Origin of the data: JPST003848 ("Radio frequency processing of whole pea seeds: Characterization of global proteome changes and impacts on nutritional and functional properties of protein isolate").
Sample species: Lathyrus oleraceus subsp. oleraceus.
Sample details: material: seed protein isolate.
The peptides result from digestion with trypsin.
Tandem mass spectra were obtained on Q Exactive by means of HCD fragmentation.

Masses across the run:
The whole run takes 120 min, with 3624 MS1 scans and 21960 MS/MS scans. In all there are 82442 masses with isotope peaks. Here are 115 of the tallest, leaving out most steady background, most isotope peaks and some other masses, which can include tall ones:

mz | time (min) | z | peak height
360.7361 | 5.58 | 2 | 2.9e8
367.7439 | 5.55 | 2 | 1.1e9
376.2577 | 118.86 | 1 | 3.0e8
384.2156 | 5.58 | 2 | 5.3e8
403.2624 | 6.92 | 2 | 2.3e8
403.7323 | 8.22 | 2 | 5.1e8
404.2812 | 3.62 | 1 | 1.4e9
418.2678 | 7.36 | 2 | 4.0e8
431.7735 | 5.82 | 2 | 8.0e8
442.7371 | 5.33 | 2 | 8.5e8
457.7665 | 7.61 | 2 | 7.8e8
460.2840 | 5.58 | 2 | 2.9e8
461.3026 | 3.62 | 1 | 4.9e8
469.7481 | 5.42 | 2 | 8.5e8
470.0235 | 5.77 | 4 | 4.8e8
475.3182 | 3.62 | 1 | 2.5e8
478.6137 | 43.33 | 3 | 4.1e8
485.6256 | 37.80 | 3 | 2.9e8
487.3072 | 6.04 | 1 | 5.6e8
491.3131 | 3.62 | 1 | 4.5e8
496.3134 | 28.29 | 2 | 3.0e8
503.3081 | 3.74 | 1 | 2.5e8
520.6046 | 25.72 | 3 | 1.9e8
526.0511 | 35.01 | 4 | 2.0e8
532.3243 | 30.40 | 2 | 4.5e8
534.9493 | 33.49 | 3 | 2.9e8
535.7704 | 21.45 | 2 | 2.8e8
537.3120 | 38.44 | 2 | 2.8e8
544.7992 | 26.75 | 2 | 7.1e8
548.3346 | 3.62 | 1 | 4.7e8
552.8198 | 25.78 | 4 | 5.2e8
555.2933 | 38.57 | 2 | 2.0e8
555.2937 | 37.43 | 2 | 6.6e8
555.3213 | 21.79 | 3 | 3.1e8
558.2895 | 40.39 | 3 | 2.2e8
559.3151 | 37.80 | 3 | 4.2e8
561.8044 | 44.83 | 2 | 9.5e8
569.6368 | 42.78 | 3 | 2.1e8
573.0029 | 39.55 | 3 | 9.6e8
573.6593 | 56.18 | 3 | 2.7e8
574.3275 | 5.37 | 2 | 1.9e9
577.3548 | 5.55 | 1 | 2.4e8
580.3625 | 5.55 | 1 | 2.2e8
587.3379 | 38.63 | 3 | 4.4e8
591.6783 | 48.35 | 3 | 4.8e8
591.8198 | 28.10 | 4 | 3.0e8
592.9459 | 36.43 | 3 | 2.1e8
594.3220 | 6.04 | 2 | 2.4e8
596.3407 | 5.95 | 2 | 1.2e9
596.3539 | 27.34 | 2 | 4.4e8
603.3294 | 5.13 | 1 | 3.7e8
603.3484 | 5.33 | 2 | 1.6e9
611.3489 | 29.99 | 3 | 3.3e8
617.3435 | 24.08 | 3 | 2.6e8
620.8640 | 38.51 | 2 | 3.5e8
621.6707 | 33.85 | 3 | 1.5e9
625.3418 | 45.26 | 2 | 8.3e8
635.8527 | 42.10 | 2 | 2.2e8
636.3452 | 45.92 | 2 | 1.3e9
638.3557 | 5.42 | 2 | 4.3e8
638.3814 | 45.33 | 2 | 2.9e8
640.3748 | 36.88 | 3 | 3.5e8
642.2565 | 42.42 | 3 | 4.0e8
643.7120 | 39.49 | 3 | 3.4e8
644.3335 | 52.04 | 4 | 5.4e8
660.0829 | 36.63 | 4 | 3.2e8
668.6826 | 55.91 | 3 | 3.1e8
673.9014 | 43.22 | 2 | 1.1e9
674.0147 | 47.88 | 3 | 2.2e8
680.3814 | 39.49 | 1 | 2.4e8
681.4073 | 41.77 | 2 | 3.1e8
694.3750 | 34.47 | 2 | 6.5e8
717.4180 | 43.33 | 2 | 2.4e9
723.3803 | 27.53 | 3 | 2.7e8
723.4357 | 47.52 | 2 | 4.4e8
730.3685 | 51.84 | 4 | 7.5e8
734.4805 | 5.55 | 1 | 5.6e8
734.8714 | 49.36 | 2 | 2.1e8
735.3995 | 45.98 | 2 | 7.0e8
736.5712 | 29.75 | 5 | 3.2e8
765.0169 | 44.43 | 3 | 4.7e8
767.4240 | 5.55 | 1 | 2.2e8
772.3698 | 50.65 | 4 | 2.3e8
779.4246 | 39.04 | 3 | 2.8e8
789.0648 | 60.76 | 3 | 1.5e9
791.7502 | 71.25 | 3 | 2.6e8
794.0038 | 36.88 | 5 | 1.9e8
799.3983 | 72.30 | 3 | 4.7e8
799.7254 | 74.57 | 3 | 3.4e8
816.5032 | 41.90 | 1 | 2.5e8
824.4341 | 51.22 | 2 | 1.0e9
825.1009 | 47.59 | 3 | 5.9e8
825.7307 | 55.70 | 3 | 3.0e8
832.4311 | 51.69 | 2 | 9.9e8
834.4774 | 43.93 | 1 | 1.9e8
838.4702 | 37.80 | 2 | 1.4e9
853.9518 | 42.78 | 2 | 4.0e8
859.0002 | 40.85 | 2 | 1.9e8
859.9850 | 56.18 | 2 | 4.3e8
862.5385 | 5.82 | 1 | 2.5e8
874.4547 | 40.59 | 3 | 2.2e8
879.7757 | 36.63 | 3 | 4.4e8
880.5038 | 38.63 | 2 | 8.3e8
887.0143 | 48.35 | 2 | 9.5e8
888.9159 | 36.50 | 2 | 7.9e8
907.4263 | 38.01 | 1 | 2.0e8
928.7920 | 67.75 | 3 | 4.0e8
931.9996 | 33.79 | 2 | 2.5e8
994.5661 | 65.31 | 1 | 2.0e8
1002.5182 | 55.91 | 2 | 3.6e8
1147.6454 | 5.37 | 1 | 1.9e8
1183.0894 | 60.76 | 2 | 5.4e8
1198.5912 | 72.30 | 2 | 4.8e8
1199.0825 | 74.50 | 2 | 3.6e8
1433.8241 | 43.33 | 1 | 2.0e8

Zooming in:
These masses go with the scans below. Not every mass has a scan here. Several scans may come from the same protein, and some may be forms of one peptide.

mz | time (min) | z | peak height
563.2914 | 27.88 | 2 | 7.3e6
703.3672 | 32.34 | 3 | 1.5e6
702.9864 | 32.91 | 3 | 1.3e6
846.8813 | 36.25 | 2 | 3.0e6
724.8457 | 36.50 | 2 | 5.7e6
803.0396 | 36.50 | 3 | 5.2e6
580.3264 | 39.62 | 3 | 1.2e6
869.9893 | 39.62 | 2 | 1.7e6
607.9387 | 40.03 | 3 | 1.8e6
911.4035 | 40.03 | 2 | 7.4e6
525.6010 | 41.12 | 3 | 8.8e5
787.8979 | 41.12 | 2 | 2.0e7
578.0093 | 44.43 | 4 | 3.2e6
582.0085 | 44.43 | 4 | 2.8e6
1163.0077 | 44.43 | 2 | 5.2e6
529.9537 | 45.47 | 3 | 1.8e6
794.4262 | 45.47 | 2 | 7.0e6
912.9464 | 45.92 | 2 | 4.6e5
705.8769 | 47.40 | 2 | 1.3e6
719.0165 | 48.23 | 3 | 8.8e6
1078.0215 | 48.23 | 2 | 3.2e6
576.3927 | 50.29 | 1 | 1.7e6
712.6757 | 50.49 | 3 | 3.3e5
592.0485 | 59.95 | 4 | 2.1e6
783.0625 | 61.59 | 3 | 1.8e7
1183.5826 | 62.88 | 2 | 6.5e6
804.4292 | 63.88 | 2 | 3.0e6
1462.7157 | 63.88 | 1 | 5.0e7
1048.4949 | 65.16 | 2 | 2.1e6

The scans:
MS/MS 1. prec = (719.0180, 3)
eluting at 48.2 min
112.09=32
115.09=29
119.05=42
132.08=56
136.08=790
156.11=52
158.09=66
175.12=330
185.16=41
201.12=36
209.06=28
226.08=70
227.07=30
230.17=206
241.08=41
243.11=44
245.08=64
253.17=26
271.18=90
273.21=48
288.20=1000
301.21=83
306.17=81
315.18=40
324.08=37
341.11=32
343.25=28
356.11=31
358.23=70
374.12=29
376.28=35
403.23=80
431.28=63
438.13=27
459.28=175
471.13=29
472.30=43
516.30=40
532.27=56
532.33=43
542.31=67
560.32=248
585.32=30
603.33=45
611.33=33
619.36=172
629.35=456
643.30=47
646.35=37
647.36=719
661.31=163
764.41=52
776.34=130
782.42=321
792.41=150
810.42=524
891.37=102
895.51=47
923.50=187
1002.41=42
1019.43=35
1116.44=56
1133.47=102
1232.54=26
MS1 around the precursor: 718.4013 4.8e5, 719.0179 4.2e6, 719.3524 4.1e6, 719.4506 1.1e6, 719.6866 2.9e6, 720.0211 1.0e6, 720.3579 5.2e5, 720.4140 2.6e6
Peak assignments: 175.12 y1 | 288.20 y2 | 403.23 y3 | 532.27 y4 | 661.31 y5 | 776.34 y6 | 891.37 y7 | 1019.43 y8 | 1133.47 y9 | 1232.54 y10 | 301.21 b1 | 358.23 b2 | 459.28 b3 | 560.32 b4 | 647.36 b5 | 810.42 b6 | 923.50 b7 | 158.09 y1-NH3 | 271.18 y2-NH3 | 643.30 y5-H2O | 1002.41 y8-NH3 | 1116.44 y9-NH3 | 542.31 b4-H2O | 629.35 b5-H2O | 792.41 b6-H2O | 273.21 a1 | 431.28 a3 | 532.33 a4 | 619.36 a5 | 782.42 a6 | 895.51 a7 | 227.07 internal DE-H2O | 243.11 internal NQ | 245.08 internal DE | 356.11 internal DEE-H2O | 374.12 internal DEE | 112.09 imm R-NH3 | 136.08 imm Y | 230.17 tag ion
Interpretation: (+229.16)-AGTTSYLVNQDDEEDLR - 99%
From: Convicilin (cvc, Q9M3X6) (or a close relative)

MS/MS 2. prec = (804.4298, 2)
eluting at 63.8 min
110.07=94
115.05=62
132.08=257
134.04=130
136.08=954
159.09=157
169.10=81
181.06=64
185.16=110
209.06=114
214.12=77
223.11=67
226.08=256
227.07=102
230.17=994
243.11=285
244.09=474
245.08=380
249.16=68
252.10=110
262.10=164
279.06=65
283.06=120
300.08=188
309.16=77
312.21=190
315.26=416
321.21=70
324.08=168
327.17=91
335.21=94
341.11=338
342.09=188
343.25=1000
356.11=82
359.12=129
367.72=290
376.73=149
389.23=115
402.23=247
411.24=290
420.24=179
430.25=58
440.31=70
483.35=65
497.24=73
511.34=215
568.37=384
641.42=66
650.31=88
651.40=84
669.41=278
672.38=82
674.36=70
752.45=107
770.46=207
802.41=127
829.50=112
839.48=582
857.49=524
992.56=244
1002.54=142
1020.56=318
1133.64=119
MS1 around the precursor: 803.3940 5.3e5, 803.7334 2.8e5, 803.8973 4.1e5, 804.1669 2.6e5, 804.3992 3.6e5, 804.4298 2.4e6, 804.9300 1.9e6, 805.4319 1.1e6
Peak assignments: 134.04 y1 | 262.10 y2 | 343.25 b1 | 440.31 b2 | 511.34 b3 | 568.37 b4 | 669.41 b5 | 770.46 b6 | 857.49 b7 | 1020.56 b8 | 1133.64 b9 | 244.09 y2-H2O | 245.08 y2-NH3 | 359.12 y3-NH3 | 651.40 b5-H2O | 752.45 b6-H2O | 839.48 b7-H2O | 1002.54 b8-H2O | 315.26 a1 | 483.35 a3 | 641.42 a5 | 829.50 a7 | 992.56 a8 | 169.10 internal PA | 214.12 internal VN | 243.11 internal NQ | 327.17 internal PAGT | 136.08 imm Y | 230.17 tag ion
Interpretation: (+229.16)-IPAGTTSYLVNQD - 50%; else (+229.16)-LPAGTTSYLVNQD - 50%
From: Convicilin (cvc, Q9M3X6) (or a close relative)

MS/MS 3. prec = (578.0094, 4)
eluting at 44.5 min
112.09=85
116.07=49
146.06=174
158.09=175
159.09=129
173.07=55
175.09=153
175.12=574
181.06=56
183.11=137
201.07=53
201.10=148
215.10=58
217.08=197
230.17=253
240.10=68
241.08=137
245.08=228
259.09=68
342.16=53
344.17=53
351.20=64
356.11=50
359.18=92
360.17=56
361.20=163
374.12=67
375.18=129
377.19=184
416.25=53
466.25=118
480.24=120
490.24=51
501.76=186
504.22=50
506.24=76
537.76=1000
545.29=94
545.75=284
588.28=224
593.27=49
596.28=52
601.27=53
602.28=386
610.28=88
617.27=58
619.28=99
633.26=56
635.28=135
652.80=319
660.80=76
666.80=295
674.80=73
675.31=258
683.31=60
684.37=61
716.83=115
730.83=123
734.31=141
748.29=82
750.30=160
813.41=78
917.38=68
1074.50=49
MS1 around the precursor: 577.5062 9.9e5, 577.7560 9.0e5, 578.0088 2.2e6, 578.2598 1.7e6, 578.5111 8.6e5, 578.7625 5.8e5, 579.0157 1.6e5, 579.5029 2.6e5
Peak assignments: 175.12 y1 | 377.19 y2 | 506.24 y3 | 635.28 y4 | 750.30 y5 | 416.25 b1 | 545.29 b2 | 351.20 b3 2+ | 480.24 b5 2+ | 1074.50 b6 | 537.76 b6 2+ | 602.28 b7 2+ | 666.80 b8 2+ | 730.83 b9 2+ | 158.09 y1-NH3 | 359.18 y2-H2O | 360.17 y2-NH3 | 617.27 y4-H2O | 684.37 b3-NH3 | 813.41 b4-NH3 | 593.27 b7-H2O 2+ | 215.10 internal VD | 217.08 internal ED-CO | 241.08 internal EE-H2O | 245.08 internal ED | 259.09 internal EE | 356.11 internal EED-H2O | 374.12 internal EED | 112.09 imm R-NH3 | 159.09 imm W | 230.17 tag ion
Interpretation: (+229.16)-WEREEDEEQVDEEW(+15.99)R - 70%
From: Convicilin (cvc, Q9M3X6), if the peptide is right

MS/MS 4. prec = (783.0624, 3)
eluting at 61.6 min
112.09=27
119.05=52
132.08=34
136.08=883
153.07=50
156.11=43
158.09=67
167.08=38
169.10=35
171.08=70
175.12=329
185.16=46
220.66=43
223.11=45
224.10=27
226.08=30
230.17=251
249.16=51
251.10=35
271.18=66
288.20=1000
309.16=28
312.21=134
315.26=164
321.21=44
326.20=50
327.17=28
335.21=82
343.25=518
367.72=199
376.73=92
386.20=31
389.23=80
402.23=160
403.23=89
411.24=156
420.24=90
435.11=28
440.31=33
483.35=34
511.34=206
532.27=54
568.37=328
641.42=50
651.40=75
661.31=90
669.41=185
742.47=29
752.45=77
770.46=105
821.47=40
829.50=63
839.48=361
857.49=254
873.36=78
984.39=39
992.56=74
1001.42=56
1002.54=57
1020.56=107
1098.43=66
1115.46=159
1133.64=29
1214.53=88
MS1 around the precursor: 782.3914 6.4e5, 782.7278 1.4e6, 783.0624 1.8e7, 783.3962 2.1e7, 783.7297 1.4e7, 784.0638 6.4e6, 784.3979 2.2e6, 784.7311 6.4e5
Peak assignments: 175.12 y1 | 288.20 y2 | 403.23 y3 | 532.27 y4 | 661.31 y5 | 873.36 y7 | 1001.42 y8 | 1115.46 y9 | 1214.53 y10 | 343.25 b1 | 440.31 b2 | 511.34 b3 | 568.37 b4 | 669.41 b5 | 770.46 b6 | 857.49 b7 | 1020.56 b8 | 1133.64 b9 | 158.09 y1-NH3 | 271.18 y2-NH3 | 386.20 y3-NH3 | 984.39 y8-NH3 | 1098.43 y9-NH3 | 651.40 b5-H2O | 752.45 b6-H2O | 839.48 b7-H2O | 1002.54 b8-H2O | 315.26 a1 | 483.35 a3 | 641.42 a5 | 742.47 a6 | 829.50 a7 | 992.56 a8 | 169.10 internal PA | 223.11 internal SY-CO | 226.08 internal QD(-18.01) | 251.10 internal SY | 327.17 internal PAGT | 112.09 imm R-NH3 | 136.08 imm Y | 230.17 tag ion
Interpretation: (+229.16)-IPAGTTSYLVNQD(-18.01)DEEDLR - 30%; else (+229.16)-LPAGTTSYLVNQD(-18.01)DEEDLR - 30%; else (+229.16)-IPAGTTSYLVNQDD(-18.01)EEDLR - 30%
From: Convicilin (cvc, Q9M3X6) (or a close relative)

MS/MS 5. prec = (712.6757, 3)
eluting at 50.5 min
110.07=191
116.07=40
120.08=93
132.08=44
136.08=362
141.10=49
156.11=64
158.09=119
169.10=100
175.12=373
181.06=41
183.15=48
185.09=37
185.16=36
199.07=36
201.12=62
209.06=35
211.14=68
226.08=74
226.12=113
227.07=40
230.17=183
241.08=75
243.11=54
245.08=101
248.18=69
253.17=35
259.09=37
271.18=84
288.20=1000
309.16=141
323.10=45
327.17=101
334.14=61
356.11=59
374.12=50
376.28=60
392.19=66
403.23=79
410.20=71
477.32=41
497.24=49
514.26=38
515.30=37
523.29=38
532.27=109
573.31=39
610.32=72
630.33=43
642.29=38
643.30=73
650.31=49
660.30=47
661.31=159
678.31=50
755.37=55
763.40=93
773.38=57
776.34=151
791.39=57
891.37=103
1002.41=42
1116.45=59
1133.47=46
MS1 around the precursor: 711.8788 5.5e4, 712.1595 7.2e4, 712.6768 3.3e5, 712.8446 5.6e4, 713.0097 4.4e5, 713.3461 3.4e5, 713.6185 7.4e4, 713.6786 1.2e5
Peak assignments: 175.12 y1 | 288.20 y2 | 403.23 y3 | 532.27 y4 | 661.31 y5 | 776.34 y6 | 891.37 y7 | 1133.47 y9 | 211.14 b2 | 791.39 b8 | 158.09 y1-NH3 | 271.18 y2-NH3 | 514.26 y4-H2O | 643.30 y5-H2O | 1002.41 y8-NH3 | 1116.45 y9-NH3 | 523.29 b6-H2O | 610.32 b7-H2O | 773.38 b8-H2O | 183.15 a2 | 763.40 a8 | 141.10 internal PA-CO | 169.10 internal PA | 226.12 internal PAG | 227.07 internal DE-H2O | 241.08 internal EE-H2O | 243.11 internal NQ | 245.08 internal DE | 259.09 internal EE | 327.17 internal PAGT | 356.11 internal DEE-H2O | 374.12 internal DEE | 136.08 imm Y
Interpretation: IPAGTTSYLVNQDDEEDLR - 50%; else LPAGTTSYLVNQDDEEDLR - 50%
From: Convicilin (cvc, Q9M3X6) (or a close relative)

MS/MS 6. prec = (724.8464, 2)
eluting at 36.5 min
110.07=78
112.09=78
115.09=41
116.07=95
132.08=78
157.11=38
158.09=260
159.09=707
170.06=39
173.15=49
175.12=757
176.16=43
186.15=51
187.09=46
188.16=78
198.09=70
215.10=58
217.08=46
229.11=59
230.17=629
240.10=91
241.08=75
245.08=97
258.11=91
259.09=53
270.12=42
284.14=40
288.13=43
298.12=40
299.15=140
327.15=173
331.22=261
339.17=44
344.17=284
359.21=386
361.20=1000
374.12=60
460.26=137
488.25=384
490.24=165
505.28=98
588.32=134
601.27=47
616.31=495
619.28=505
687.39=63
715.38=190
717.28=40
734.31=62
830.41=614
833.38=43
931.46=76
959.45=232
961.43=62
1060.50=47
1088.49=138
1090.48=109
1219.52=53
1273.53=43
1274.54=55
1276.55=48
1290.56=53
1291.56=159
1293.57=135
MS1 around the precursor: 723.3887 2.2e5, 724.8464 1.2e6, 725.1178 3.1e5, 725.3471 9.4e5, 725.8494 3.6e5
Peak assignments: 175.12 y1 | 361.20 y2 | 490.24 y3 | 619.28 y4 | 734.31 y5 | 833.38 y6 | 961.43 y7 | 1090.48 y8 | 359.21 b1 | 488.25 b2 | 616.31 b3 | 715.38 b4 | 830.41 b5 | 959.45 b6 | 1088.49 b7 | 157.11 y1-H2O | 158.09 y1-NH3 | 344.17 y2-NH3 | 601.27 y4-H2O | 717.28 y5-NH3 | 331.22 a1 | 460.26 a2 | 588.32 a3 | 687.39 a4 | 931.46 a6 | 1060.50 a7 | 215.10 internal VD | 217.08 internal DE-CO | 240.10 internal EQ-H2O | 241.08 internal EE-H2O | 245.08 internal DE | 258.11 internal EQ | 259.09 internal EE | 374.12 internal DEE | 112.09 imm R-NH3 | 159.09 imm W | 230.17 tag ion
Interpretation: (+229.16)-EEQVDEEWR - 99%
From: Convicilin (cvc, Q9M3X6)

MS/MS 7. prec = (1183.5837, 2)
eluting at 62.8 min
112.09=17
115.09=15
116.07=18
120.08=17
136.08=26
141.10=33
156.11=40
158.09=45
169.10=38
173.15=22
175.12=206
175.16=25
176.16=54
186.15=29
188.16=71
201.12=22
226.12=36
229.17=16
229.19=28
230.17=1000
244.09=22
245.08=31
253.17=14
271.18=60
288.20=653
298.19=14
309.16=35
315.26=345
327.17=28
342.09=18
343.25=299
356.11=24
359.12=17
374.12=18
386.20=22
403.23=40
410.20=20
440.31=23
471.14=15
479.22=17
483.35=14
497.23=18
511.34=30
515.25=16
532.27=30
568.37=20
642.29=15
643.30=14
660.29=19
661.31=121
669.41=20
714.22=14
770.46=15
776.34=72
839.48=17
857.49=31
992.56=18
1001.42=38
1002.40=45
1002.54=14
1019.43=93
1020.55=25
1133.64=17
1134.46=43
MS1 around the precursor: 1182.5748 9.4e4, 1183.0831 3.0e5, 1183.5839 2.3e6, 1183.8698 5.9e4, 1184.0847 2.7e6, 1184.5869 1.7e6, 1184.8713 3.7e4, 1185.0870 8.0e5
Peak assignments: 175.12 y1 | 288.20 y2 | 403.23 y3 | 532.27 y4 | 661.31 y5 | 776.34 y6 | 1019.43 y8 | 1134.46 y9 | 343.25 b1 | 440.31 b2 | 511.34 b3 | 568.37 b4 | 669.41 b5 | 770.46 b6 | 857.49 b7 | 1020.55 b8 | 1133.64 b9 | 158.09 y1-NH3 | 271.18 y2-NH3 | 386.20 y3-NH3 | 515.25 y4-NH3 | 643.30 y5-H2O | 1001.42 y8-H2O | 1002.40 y8-NH3 | 839.48 b7-H2O | 1002.54 b8-H2O | 315.26 a1 | 483.35 a3 | 992.56 a8 | 141.10 internal PA-CO | 169.10 internal PA | 226.12 internal PAG | 244.09 internal N(+0.98)Q | 245.08 internal DE | 327.17 internal PAGT | 356.11 internal DEE-H2O | 359.12 internal N(+0.98)QD | 374.12 internal DEE | 112.09 imm R-NH3 | 136.08 imm Y | 230.17 tag ion
Interpretation: (+229.16)-IPAGTTSYLVN(+0.98)QDDEEDLR - 50%; else (+229.16)-LPAGTTSYLVN(+0.98)QDDEEDLR - 50%
From: Convicilin (cvc, Q9M3X6) (or a close relative)

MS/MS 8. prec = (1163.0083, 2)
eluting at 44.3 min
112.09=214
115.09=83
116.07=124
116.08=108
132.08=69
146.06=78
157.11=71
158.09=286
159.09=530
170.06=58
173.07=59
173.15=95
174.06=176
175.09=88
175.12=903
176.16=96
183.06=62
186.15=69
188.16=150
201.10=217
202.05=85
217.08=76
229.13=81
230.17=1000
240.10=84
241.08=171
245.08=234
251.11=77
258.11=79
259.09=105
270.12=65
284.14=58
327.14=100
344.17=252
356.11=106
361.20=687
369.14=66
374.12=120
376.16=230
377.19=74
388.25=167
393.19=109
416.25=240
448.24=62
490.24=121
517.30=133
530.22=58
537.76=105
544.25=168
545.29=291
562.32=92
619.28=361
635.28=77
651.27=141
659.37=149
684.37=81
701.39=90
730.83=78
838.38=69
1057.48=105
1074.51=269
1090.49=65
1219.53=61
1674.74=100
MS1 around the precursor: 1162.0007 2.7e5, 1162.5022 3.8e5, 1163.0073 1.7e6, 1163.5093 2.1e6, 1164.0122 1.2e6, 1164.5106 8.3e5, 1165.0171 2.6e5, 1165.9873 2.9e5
Peak assignments: 175.12 y1 | 393.19 y2 | 651.27 y4 | 416.25 b1 | 545.29 b2 | 701.39 b3 | 1074.51 b6 | 730.83 b9 2+ | 1674.74 b11 | 157.11 y1-H2O | 158.09 y1-NH3 | 376.16 y2-NH3 | 684.37 b3-NH3 | 1057.48 b6-NH3 | 388.25 a1 | 517.30 a2 | 356.11 internal EED-H2O | 374.12 internal EED | 530.22 internal REED | 112.09 imm R-NH3 | 159.09 imm W | 230.17 tag ion
Interpretation: (+229.16)-WEREEDEEQVDEEW(+31.99)R - 25%
From: Convicilin (cvc, Q9M3X6), if the peptide is right

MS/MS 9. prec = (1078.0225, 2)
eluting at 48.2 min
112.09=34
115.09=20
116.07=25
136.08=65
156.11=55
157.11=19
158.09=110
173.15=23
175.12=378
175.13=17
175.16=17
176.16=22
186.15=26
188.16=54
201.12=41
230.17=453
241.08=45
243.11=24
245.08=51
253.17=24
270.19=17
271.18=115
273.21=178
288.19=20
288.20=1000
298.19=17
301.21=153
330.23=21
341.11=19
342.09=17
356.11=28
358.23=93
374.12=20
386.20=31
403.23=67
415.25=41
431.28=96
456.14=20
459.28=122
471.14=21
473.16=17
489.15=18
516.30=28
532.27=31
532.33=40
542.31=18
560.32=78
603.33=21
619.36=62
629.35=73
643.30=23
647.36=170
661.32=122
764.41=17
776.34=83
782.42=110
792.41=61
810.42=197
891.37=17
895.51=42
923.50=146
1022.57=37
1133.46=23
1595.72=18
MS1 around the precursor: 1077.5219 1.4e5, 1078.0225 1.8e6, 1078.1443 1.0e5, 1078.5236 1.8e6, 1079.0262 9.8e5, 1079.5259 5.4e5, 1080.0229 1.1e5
Same neutral mass as scan 1, at another charge and at about the same time. The peaks in common include scan 1's y1, y2, y3, y4, y5, y6, y7 and y9.
Peak assignments: 175.12 y1 | 288.20 y2 | 403.23 y3 | 532.27 y4 | 661.32 y5 | 776.34 y6 | 891.37 y7 | 1133.46 y9 | 1595.72 y13 | 301.21 b1 | 358.23 b2 | 459.28 b3 | 560.32 b4 | 647.36 b5 | 810.42 b6 | 923.50 b7 | 1022.57 b8 | 157.11 y1-H2O | 158.09 y1-NH3 | 270.19 y2-H2O | 271.18 y2-NH3 | 386.20 y3-NH3 | 643.30 y5-H2O | 542.31 b4-H2O | 629.35 b5-H2O | 792.41 b6-H2O | 273.21 a1 | 330.23 a2 | 431.28 a3 | 532.33 a4 | 619.36 a5 | 782.42 a6 | 895.51 a7 | 243.11 internal NQ | 245.08 internal DE | 356.11 internal DEE-H2O | 374.12 internal DEE | 473.16 internal NQDD | 489.15 internal DDEE | 112.09 imm R-NH3 | 136.08 imm Y | 230.17 tag ion
Interpretation: (+229.16)-AGTTSYLVNQDDEEDLR - 99%
From: Convicilin (cvc, Q9M3X6) (or a close relative)

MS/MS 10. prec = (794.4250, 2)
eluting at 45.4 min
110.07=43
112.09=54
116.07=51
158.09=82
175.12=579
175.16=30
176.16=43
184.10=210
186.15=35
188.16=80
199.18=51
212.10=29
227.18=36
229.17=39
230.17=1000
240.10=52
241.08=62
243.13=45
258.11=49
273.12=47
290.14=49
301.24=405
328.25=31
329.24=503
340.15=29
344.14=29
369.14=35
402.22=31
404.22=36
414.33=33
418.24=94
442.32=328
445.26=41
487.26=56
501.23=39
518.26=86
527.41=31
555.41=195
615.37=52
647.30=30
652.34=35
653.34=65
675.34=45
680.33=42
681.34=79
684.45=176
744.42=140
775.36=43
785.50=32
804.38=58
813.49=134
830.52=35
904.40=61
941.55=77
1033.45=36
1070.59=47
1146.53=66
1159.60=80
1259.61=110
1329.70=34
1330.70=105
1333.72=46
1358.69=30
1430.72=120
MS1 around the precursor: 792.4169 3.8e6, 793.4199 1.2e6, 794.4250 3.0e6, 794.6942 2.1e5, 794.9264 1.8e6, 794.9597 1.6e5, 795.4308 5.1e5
Peak assignments: 175.12 y1 | 290.14 y2 | 518.26 y3 | 647.30 y4 | 775.36 y5 | 904.40 y6 | 1033.45 y7 | 1146.53 y8 | 1259.61 y9 | 329.24 b1 | 442.32 b2 | 555.41 b3 | 684.45 b4 | 813.49 b5 | 941.55 b6 | 1070.59 b7 | 158.09 y1-NH3 | 273.12 y2-NH3 | 501.23 y3-NH3 | 301.24 a1 | 414.33 a2 | 527.41 a3 | 785.50 a5 | 199.18 internal LL-CO | 227.18 internal LL | 240.10 internal EQ-H2O | 243.13 internal LE | 258.11 internal EQ | 344.14 internal K(+100.02)D | 112.09 imm R-NH3 | 230.17 tag ion
Interpretation: (+229.16)-VLLEEQEK(+100.02)DR - 90%
From: Convicilin (cvc, Q9M3X6)

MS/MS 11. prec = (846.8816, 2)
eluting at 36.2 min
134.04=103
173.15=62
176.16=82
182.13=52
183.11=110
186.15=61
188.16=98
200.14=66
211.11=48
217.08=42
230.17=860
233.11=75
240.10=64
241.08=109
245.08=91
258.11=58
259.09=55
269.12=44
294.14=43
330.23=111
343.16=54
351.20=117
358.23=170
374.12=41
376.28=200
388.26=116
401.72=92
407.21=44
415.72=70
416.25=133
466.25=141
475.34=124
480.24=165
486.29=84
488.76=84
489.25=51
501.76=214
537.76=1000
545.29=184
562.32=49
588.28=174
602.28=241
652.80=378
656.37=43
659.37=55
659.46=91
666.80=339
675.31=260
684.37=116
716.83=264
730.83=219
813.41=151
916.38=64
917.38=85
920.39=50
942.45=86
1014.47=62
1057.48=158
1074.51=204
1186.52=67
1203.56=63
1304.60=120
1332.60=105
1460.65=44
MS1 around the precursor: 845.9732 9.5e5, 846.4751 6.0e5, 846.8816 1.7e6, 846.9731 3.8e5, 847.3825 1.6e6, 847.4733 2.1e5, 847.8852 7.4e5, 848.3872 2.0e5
Peak assignments: 134.04 y1 | 233.11 y2 | 416.25 b1 | 545.29 b2 | 480.24 b5 2+ | 1074.51 b6 | 537.76 b6 2+ | 1203.56 b7 | 602.28 b7 2+ | 1332.60 b8 | 666.80 b8 2+ | 1460.65 b9 | 730.83 b9 2+ | 343.16 y3-H2O | 684.37 b3-NH3 | 813.41 b4-NH3 | 942.45 b5-NH3 | 1057.48 b6-NH3 | 1186.52 b7-NH3 | 388.26 a1 | 1304.60 a8 | 217.08 internal ED-CO | 240.10 internal EQ-H2O | 241.08 internal EE-H2O | 245.08 internal ED | 258.11 internal EQ | 259.09 internal EE | 374.12 internal EED | 230.17 tag ion
Interpretation: (+229.16)-WEREEDEEQVD - 99%
From: Convicilin (cvc, Q9M3X6)

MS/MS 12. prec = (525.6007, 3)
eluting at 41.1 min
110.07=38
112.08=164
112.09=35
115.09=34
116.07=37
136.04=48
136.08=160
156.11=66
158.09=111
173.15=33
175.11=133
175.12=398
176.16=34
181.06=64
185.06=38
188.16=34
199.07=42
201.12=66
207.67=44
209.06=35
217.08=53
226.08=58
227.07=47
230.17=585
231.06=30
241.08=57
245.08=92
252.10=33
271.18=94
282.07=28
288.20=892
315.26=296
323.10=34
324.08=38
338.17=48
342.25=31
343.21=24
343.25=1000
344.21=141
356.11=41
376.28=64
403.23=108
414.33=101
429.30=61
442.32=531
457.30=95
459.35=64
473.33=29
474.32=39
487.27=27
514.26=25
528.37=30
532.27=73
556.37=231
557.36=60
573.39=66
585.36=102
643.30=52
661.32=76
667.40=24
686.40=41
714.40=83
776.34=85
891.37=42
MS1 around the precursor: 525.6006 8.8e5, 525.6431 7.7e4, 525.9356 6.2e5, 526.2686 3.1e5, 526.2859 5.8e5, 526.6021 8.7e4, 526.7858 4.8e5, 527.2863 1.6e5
Compared with scan 9, this peptide measures about 580.25 Da lighter. The peaks in common include scan 9's y1, y2, y3, y4, y5, y6 and y7. Shifted by that mass: that scan's b7 to 343.25 (b1 here), b8 to 442.32 (b2 here).
Peak assignments: 175.12 y1 | 288.20 y2 | 403.23 y3 | 532.27 y4 | 661.32 y5 | 776.34 y6 | 891.37 y7 | 343.25 b1 | 442.32 b2 | 556.37 b3 | 158.09 y1-NH3 | 271.18 y2-NH3 | 514.26 y4-H2O | 643.30 y5-H2O | 667.40 b4-NH3 | 315.26 a1 | 414.33 a2 | 528.37 a3 | 217.08 internal DE-CO | 227.07 internal DE-H2O | 231.06 internal DD | 245.08 internal DE | 112.09 imm R-NH3 | 230.17 tag ion
Interpretation: (+229.16)-LVNQDDEEDLR - 99%
From: Convicilin (cvc, Q9M3X6) (or a close relative)

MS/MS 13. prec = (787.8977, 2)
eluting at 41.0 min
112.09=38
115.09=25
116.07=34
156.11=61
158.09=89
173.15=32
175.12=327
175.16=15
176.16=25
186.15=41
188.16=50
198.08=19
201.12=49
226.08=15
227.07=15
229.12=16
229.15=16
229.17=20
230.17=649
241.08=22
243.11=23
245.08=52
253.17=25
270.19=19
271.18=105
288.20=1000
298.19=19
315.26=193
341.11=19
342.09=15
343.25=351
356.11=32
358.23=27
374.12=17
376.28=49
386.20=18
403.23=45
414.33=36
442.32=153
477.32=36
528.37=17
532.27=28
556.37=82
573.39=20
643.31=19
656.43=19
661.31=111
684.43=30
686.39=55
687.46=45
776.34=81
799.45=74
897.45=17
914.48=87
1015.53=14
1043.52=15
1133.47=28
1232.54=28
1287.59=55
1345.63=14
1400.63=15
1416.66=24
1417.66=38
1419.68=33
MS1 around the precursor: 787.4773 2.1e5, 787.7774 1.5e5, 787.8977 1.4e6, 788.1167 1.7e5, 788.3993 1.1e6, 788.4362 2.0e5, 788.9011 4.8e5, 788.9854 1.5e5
The same neutral mass as scan 12, at another charge and at about the same time. Recurring here: scan 12's b2, b3, y1, y2, y3, y4, y5 and y6.
Peak assignments: 175.12 y1 | 288.20 y2 | 403.23 y3 | 532.27 y4 | 661.31 y5 | 776.34 y6 | 1133.47 y9 | 1232.54 y10 | 343.25 b1 | 442.32 b2 | 556.37 b3 | 684.43 b4 | 799.45 b5 | 914.48 b6 | 1043.52 b7 | 1287.59 b9 | 158.09 y1-NH3 | 270.19 y2-H2O | 271.18 y2-NH3 | 386.20 y3-NH3 | 643.31 y5-H2O | 897.45 b6-NH3 | 315.26 a1 | 414.33 a2 | 528.37 a3 | 656.43 a4 | 1015.53 a7 | 201.12 internal DL-CO | 227.07 internal DE-H2O | 229.12 internal DL | 243.11 internal NQ | 245.08 internal DE | 356.11 internal DEE-H2O | 374.12 internal DEE | 112.09 imm R-NH3 | 230.17 tag ion
Interpretation: (+229.16)-LVNQDDEEDLR - 99%
From: Convicilin (cvc, Q9M3X6) (or a close relative)

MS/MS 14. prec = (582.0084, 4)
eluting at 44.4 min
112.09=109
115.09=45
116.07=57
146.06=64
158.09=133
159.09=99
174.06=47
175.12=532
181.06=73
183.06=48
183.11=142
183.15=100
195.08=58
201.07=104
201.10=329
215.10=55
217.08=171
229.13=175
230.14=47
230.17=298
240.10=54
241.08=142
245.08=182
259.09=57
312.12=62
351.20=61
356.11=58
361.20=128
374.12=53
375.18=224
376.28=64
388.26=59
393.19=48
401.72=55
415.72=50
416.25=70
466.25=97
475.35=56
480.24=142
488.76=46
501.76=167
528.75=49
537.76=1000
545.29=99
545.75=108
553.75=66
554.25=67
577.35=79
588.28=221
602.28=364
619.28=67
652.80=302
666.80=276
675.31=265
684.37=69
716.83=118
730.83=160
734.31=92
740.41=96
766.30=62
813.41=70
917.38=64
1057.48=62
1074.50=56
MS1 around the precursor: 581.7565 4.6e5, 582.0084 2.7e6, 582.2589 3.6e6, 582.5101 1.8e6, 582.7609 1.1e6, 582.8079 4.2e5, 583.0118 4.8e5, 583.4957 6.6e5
Peak assignments: 175.12 y1 | 393.19 y2 | 766.30 y5 | 416.25 b1 | 545.29 b2 | 351.20 b3 2+ | 415.72 b4 2+ | 480.24 b5 2+ | 1074.50 b6 | 537.76 b6 2+ | 602.28 b7 2+ | 666.80 b8 2+ | 730.83 b9 2+ | 158.09 y1-NH3 | 375.18 y2-H2O | 684.37 b3-NH3 | 813.41 b4-NH3 | 1057.48 b6-NH3 | 528.75 b6-H2O 2+ | 388.26 a1 | 215.10 internal VD | 217.08 internal ED-CO | 241.08 internal EE-H2O | 245.08 internal ED | 259.09 internal EE | 356.11 internal EED-H2O | 374.12 internal EED | 112.09 imm R-NH3 | 159.09 imm W | 230.17 tag ion
Interpretation: (+229.16)-WEREEDEEQVDEEW(+31.99)R - 40%
From: Convicilin (cvc, Q9M3X6), if the peptide is right

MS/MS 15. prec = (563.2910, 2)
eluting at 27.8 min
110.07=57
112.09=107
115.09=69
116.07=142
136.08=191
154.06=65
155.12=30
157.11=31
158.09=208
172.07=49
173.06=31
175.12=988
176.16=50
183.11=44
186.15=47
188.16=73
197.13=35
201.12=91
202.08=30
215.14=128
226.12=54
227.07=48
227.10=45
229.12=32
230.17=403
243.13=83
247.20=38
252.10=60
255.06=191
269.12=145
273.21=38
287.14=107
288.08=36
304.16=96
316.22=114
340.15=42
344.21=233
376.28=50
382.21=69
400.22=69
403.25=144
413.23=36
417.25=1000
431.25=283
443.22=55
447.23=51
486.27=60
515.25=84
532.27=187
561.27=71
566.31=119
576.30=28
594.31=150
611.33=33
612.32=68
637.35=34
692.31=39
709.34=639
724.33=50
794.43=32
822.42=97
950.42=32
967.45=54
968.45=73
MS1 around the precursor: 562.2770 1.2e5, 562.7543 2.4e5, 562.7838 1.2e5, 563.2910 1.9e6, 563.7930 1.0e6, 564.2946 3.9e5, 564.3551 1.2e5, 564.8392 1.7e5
Peak assignments: 175.12 y1 | 304.16 y2 | 417.25 y3 | 532.27 y4 | 344.21 b1 | 431.25 b2 | 594.31 b3 | 709.34 b4 | 822.42 b5 | 157.11 y1-H2O | 158.09 y1-NH3 | 287.14 y2-NH3 | 400.22 y3-NH3 | 515.25 y4-NH3 | 413.23 b2-H2O | 576.30 b3-H2O | 692.31 b4-NH3 | 316.22 a1 | 403.25 a2 | 566.31 a3 | 794.43 a5 | 201.12 internal N(+0.98)L-CO | 215.14 internal LE-CO | 229.12 internal N(+0.98)L | 243.13 internal LE | 112.09 imm R-NH3 | 136.08 imm Y | 230.17 tag ion
Interpretation: (+229.16)-NSYN(+0.98)LER - 99%
From: Convicilin (cvc, Q9M3X6) (or a close relative)

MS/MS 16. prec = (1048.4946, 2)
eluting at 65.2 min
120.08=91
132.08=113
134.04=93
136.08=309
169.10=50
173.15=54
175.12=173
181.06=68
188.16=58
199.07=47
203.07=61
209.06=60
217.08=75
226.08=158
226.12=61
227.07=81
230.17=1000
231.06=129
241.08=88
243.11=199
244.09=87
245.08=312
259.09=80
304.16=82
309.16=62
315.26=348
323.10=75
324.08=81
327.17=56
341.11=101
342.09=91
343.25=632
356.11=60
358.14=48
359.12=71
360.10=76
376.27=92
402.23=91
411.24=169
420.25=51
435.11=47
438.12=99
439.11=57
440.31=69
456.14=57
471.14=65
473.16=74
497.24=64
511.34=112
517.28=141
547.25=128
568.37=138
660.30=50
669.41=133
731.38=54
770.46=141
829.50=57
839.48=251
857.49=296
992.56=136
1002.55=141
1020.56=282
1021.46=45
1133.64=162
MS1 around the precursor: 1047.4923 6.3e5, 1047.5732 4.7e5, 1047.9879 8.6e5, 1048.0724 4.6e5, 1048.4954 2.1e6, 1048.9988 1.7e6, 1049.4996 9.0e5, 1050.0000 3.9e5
Peak assignments: 134.04 y1 | 343.25 b1 | 440.31 b2 | 511.34 b3 | 568.37 b4 | 669.41 b5 | 770.46 b6 | 857.49 b7 | 1020.56 b8 | 1133.64 b9 | 245.08 y2-H2O | 839.48 b7-H2O | 1002.55 b8-H2O | 315.26 a1 | 829.50 a7 | 992.56 a8 | 169.10 internal PA | 203.07 internal DD-CO | 226.12 internal PAG | 231.06 internal DD | 241.08 internal EE-H2O | 243.11 internal NQ | 244.09 internal QD | 259.09 internal EE | 327.17 internal PAGT | 342.09 internal DDE-H2O | 358.14 internal NQD | 359.12 internal QDD | 360.10 internal DDE | 473.16 internal NQDD | 136.08 imm Y | 230.17 tag ion
Interpretation: (+229.16)-IPAGTTSYLVNQDDEED - 50%; else (+229.16)-LPAGTTSYLVNQDDEED - 50%
From: Convicilin (cvc, Q9M3X6) (or a close relative)

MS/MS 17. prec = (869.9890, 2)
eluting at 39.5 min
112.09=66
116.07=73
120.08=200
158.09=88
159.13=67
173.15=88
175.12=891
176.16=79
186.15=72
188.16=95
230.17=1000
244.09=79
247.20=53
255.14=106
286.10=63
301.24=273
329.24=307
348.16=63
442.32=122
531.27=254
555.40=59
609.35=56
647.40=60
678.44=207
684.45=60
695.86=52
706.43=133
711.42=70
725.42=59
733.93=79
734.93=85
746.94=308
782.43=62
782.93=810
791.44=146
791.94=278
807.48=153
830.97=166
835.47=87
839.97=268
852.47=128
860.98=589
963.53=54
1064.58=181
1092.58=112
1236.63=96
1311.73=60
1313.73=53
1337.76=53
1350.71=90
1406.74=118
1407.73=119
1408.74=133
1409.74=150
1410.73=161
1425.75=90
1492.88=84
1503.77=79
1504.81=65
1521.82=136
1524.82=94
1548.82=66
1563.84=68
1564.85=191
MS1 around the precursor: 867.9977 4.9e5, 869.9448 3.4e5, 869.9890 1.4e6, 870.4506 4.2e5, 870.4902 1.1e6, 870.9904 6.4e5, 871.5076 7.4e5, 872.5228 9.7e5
Relative to scan 10, the neutral mass is about 151.13 Da heavier. Shared peaks include that scan's b1, b2, b3 and y1. Moved by the same mass: that scan's y9 to 1410.73.
Peak assignments: 175.12 y1 | 647.40 y3 | 1410.73 y9 | 329.24 b1 | 442.32 b2 | 555.40 b3 | 706.43 b4 | 835.47 b5 | 963.53 b6 | 1092.58 b7 | 725.42 b8 2+ | 1564.85 b9 | 782.93 b9 2+ | 158.09 y1-NH3 | 301.24 a1 | 678.44 a4 | 807.48 a5 | 1064.58 a7 | 860.98 p-H2O 2+ | 112.09 imm R-NH3 | 230.17 tag ion
Interpretation: (+229.16)-VLLEEQEK(+229.16)DR + a sodium ion in place of a proton (+21.982 Da) (site open) - 90%
From: Convicilin (cvc, Q9M3X6)

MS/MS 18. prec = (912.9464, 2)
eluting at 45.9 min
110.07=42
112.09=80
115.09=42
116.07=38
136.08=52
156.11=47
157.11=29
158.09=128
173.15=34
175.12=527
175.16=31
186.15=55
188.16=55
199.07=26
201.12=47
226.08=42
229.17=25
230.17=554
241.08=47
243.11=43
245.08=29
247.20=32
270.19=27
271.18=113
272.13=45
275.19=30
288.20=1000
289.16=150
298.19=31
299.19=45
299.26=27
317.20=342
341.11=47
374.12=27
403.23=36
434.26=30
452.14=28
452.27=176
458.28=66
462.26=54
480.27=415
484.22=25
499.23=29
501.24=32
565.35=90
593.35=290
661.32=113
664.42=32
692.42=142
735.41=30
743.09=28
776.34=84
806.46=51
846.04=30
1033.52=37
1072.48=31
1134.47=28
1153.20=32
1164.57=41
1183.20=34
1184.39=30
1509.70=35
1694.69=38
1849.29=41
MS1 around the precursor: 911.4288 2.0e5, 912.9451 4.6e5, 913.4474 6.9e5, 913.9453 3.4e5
Compared with scan 13, the neutral mass is about 250.10 Da heavier. Recurring here: scan 13's y1, y2, y3, y5 and y6. Shifted by that mass: scan 13's b1 to 593.35 (b3 here), b2 to 692.42 (b4 here), b3 to 806.46 (b5 here), b6 to 1164.57 (b8 here).
Peak assignments: 175.12 y1 | 288.20 y2 | 403.23 y3 | 661.32 y5 | 776.34 y6 | 317.20 b1 | 480.27 b2 | 593.35 b3 | 692.42 b4 | 806.46 b5 | 1164.57 b8 | 157.11 y1-H2O | 158.09 y1-NH3 | 270.19 y2-H2O | 271.18 y2-NH3 | 462.26 b2-H2O | 452.27 a2 | 565.35 a3 | 664.42 a4 | 243.11 internal NQ | 245.08 internal DE | 374.12 internal DEE | 112.09 imm R-NH3 | 136.08 imm Y | 230.17 tag ion
Interpretation: (+229.16)-SYLVNQDDEEDLR - 99%
From: Convicilin (cvc, Q9M3X6) (or a close relative)

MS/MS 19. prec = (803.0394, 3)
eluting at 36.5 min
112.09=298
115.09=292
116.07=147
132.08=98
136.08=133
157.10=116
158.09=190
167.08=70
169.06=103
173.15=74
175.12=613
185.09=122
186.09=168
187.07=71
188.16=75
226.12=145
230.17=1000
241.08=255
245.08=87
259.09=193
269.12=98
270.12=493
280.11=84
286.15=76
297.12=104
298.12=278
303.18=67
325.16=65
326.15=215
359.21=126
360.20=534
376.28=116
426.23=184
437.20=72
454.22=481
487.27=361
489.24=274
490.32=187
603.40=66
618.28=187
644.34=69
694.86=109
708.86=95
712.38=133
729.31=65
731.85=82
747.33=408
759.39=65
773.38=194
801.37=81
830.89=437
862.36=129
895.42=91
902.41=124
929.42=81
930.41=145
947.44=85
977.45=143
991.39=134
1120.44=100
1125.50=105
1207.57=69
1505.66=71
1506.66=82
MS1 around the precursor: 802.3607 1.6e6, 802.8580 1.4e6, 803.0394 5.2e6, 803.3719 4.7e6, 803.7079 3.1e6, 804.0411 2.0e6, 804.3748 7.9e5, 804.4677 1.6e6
Peak assignments: 175.12 y1 | 773.38 y12 2+ | 359.21 b1 | 902.41 b12 2+ | 158.09 y1-NH3 | 112.09 imm R-NH3 | 230.17 tag ion
Interpretation: (+229.16)-EEDEEQVDEEWRGSQRR at M+1 - 40%
From: Convicilin (cvc, Q9M3X6), if the peptide is right

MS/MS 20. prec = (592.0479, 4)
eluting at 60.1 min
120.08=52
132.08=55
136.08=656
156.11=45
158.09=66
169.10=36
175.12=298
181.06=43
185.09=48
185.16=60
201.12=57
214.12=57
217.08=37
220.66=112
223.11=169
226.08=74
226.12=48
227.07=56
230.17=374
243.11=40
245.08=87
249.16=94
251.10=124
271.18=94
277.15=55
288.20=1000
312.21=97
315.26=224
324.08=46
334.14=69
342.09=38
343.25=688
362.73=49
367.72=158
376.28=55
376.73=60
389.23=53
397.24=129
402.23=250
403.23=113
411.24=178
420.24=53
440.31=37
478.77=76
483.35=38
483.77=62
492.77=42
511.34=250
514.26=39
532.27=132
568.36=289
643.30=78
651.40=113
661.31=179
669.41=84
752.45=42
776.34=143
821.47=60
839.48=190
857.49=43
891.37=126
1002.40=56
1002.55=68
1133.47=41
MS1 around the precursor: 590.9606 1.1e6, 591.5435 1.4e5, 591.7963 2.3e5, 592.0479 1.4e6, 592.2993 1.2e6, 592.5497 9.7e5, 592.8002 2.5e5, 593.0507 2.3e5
Peak assignments: 175.12 y1 | 288.20 y2 | 403.23 y3 | 532.27 y4 | 661.31 y5 | 776.34 y6 | 891.37 y7 | 1133.47 y9 | 343.25 b1 | 440.31 b2 | 511.34 b3 | 568.36 b4 | 669.41 b5 | 857.49 b7 | 158.09 y1-NH3 | 271.18 y2-NH3 | 514.26 y4-H2O | 643.30 y5-H2O | 1002.40 y8-NH3 | 651.40 b5-H2O | 752.45 b6-H2O | 839.48 b7-H2O | 1002.55 b8-H2O | 315.26 a1 | 483.35 a3 | 169.10 internal PA | 214.12 internal VN | 217.08 internal DE-CO | 223.11 internal SY-CO | 226.12 internal PAG | 227.07 internal DE-H2O | 243.11 internal NQ | 245.08 internal DE | 249.16 internal YL-CO | 251.10 internal SY | 277.15 internal YL | 136.08 imm Y | 230.17 tag ion
Interpretation: (+229.16)-IPAGTTSYLVNQDDEEDLR - 50%; else (+229.16)-LPAGTTSYLVNQDDEEDLR - 50%
From: Convicilin (cvc, Q9M3X6) (or a close relative)

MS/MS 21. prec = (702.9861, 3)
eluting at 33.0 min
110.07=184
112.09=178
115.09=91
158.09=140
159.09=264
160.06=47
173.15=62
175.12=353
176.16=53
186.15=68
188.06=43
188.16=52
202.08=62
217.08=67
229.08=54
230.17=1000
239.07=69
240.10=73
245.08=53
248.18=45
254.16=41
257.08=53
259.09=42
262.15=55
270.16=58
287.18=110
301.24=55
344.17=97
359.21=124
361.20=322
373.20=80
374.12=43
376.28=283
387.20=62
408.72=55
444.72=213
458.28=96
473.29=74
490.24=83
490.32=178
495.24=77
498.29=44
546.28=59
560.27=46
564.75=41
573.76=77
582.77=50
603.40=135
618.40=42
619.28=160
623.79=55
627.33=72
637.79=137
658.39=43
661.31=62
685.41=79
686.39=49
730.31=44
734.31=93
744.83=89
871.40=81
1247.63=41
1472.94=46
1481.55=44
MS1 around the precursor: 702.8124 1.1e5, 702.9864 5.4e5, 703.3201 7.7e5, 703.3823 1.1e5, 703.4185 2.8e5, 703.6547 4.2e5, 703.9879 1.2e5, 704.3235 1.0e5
Relative to scan 6, this peptide measures about 658.26 Da heavier. Recurring here: that scan's b1, y1, y2, y3, y4 and y5.
Peak assignments: 175.12 y1 | 361.20 y2 | 490.24 y3 | 619.28 y4 | 734.31 y5 | 359.21 b1 | 387.20 b4 2+ | 444.72 b5 2+ | 573.76 b7 2+ | 637.79 b8 2+ | 744.83 b10 2+ | 158.09 y1-NH3 | 344.17 y2-NH3 | 498.29 b2-NH3 | 627.33 b3-NH3 | 871.40 b5-NH3 | 564.75 b7-H2O 2+ | 374.12 internal EED | 112.09 imm R-NH3 | 159.09 imm W | 230.17 tag ion
Interpretation: (+229.16)-EREEDEEQVDEEWR - 99%
From: Convicilin (cvc, Q9M3X6)

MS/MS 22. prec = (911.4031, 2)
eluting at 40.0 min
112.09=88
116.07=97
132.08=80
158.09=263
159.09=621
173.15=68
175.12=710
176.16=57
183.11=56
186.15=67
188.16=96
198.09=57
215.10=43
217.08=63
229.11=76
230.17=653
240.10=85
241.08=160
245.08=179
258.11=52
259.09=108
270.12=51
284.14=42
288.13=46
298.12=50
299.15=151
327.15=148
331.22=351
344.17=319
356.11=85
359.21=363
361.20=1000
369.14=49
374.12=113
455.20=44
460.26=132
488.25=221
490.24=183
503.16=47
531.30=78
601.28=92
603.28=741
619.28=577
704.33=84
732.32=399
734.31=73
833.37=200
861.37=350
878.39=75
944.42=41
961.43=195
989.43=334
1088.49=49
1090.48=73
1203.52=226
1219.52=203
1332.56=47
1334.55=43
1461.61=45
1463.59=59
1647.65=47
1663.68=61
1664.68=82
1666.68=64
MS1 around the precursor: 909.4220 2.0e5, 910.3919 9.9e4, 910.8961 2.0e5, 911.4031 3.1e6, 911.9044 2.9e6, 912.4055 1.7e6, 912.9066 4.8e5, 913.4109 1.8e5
Against scan 21, the neutral mass is about 285.14 Da lighter. Shared peaks include that scan's b1, y1, y2, y3, y4 and y5.
Peak assignments: 175.12 y1 | 361.20 y2 | 490.24 y3 | 619.28 y4 | 734.31 y5 | 833.37 y6 | 961.43 y7 | 1090.48 y8 | 1219.52 y9 | 1334.55 y10 | 1463.59 y11 | 359.21 b1 | 488.25 b2 | 603.28 b3 | 732.32 b4 | 861.37 b5 | 989.43 b6 | 1088.49 b7 | 1203.52 b8 | 1332.56 b9 | 1461.61 b10 | 158.09 y1-NH3 | 344.17 y2-NH3 | 601.28 y4-H2O | 944.42 y7-NH3 | 331.22 a1 | 460.26 a2 | 704.33 a4 | 215.10 internal VD | 217.08 internal ED-CO | 240.10 internal EQ-H2O | 241.08 internal EE-H2O | 245.08 internal ED | 258.11 internal EQ | 259.09 internal EE | 356.11 internal EDE-H2O | 374.12 internal EDE | 503.16 internal EDEE | 112.09 imm R-NH3 | 159.09 imm W | 230.17 tag ion
Interpretation: (+229.16)-EEDEEQVDEEWR - 99%
From: Convicilin (cvc, Q9M3X6)

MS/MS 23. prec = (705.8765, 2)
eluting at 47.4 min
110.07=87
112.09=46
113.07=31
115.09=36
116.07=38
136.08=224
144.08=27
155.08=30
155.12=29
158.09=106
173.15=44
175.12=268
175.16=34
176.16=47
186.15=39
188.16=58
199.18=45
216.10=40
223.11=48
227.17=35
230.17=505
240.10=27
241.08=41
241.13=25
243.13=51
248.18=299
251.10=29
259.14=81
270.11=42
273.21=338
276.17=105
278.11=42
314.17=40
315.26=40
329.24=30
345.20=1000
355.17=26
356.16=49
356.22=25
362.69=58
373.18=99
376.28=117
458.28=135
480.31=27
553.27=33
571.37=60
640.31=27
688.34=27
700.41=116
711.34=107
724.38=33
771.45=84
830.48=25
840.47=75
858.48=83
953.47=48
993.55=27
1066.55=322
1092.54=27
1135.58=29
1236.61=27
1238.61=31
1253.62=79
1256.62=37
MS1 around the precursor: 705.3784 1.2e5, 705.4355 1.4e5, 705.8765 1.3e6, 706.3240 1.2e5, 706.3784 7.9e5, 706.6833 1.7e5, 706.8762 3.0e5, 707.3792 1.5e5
Peak assignments: 175.12 y1 | 276.17 y2 | 553.27 y4 | 640.31 y5 | 711.34 y6 | 953.47 y8 | 1066.55 y9 | 345.20 b1 | 458.28 b2 | 571.37 b3 | 700.41 b4 | 771.45 b5 | 858.48 b6 | 1135.58 b8 | 158.09 y1-NH3 | 259.14 y2-NH3 | 373.18 y3-NH3 | 840.47 b6-H2O | 830.48 a6 | 199.18 internal IL-CO | 216.10 internal NT | 223.11 internal SY-CO | 227.17 internal IL | 243.13 internal LE | 251.10 internal SY | 278.11 internal YN | 314.17 internal LEA | 356.22 internal ILE | 112.09 imm R-NH3 | 136.08 imm Y | 230.17 tag ion
Interpretation: (+229.16)-N(+0.98)ILEASYNTR - 99%
From: Convicilin (cvc, Q9M3X6)

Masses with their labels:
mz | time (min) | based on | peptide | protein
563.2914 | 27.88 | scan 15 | (+229.16)-NSYN(+0.98)LER | cvc (or a close relative)
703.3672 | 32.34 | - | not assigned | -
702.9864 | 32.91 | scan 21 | (+229.16)-EREEDEEQVDEEWR | cvc
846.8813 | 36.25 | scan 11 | (+229.16)-WEREEDEEQVD | cvc
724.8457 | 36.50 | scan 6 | (+229.16)-EEQVDEEWR | cvc
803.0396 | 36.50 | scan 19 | (+229.16)-EEDEEQVDEEWRGSQRR at M+1 (only a guess) | cvc, if the peptide is right
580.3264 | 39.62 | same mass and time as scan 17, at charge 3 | (+229.16)-VLLEEQEK(+229.16)DR with a sodium ion in place of a proton (+21.982 Da); the site is not settled | cvc
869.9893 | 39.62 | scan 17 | (+229.16)-VLLEEQEK(+229.16)DR, carrying a sodium ion in place of a proton (+21.982 Da) at an undetermined site | cvc
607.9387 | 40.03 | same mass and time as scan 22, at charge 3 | (+229.16)-EEDEEQVDEEWR | cvc
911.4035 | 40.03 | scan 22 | (+229.16)-EEDEEQVDEEWR | cvc
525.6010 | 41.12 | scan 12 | (+229.16)-LVNQDDEEDLR | cvc (or a close relative)
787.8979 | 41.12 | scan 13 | (+229.16)-LVNQDDEEDLR | cvc (or a close relative)
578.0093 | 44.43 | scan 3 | (+229.16)-WEREEDEEQVDEEW(+15.99)R (uncertain) | cvc, if the peptide is right
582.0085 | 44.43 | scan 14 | (+229.16)-WEREEDEEQVDEEW(+31.99)R (only a guess) | cvc, if the peptide is right
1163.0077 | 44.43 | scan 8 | (+229.16)-WEREEDEEQVDEEW(+31.99)R (only a guess) | cvc, if the peptide is right
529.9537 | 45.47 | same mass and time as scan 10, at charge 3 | (+229.16)-VLLEEQEK(+100.02)DR | cvc
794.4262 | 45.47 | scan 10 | (+229.16)-VLLEEQEK(+100.02)DR | cvc
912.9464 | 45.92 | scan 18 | (+229.16)-SYLVNQDDEEDLR | cvc (or a close relative)
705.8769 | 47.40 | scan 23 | (+229.16)-N(+0.98)ILEASYNTR | cvc
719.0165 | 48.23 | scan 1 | (+229.16)-AGTTSYLVNQDDEEDLR | cvc (or a close relative)
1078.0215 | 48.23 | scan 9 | (+229.16)-AGTTSYLVNQDDEEDLR | cvc (or a close relative)
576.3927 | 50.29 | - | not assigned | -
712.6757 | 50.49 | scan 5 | IPAGTTSYLVNQDDEEDLR (I or L uncertain) | cvc (or a close relative)
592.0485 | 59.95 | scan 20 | (+229.16)-IPAGTTSYLVNQDDEEDLR (I or L uncertain) | cvc (or a close relative)
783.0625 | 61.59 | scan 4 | (+229.16)-IPAGTTSYLVNQD(-18.01)DEEDLR (site uncertain) | cvc (or a close relative)
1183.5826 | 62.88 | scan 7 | (+229.16)-IPAGTTSYLVN(+0.98)QDDEEDLR (I or L uncertain) | cvc (or a close relative)
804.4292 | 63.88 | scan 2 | (+229.16)-IPAGTTSYLVNQD (I or L uncertain) | cvc (or a close relative)
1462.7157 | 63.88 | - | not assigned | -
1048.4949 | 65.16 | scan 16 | (+229.16)-IPAGTTSYLVNQDDEED (I or L uncertain) | cvc (or a close relative)

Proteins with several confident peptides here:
- Scans 1, 2, 4, 5, 6, 7, 9, 10, 11, 12, 13, 15, 16, 17, 18, 20, 21, 22 and 23: 13 peptides of Convicilin (cvc, Q9M3X6). These scans cover residues 142-156, 282-288, 294-312, 345-354 and 361-370 of its 613 residues. 7 of the peptides could also come from a close relative. Scans 3, 8, 14 and 19 may belong here too.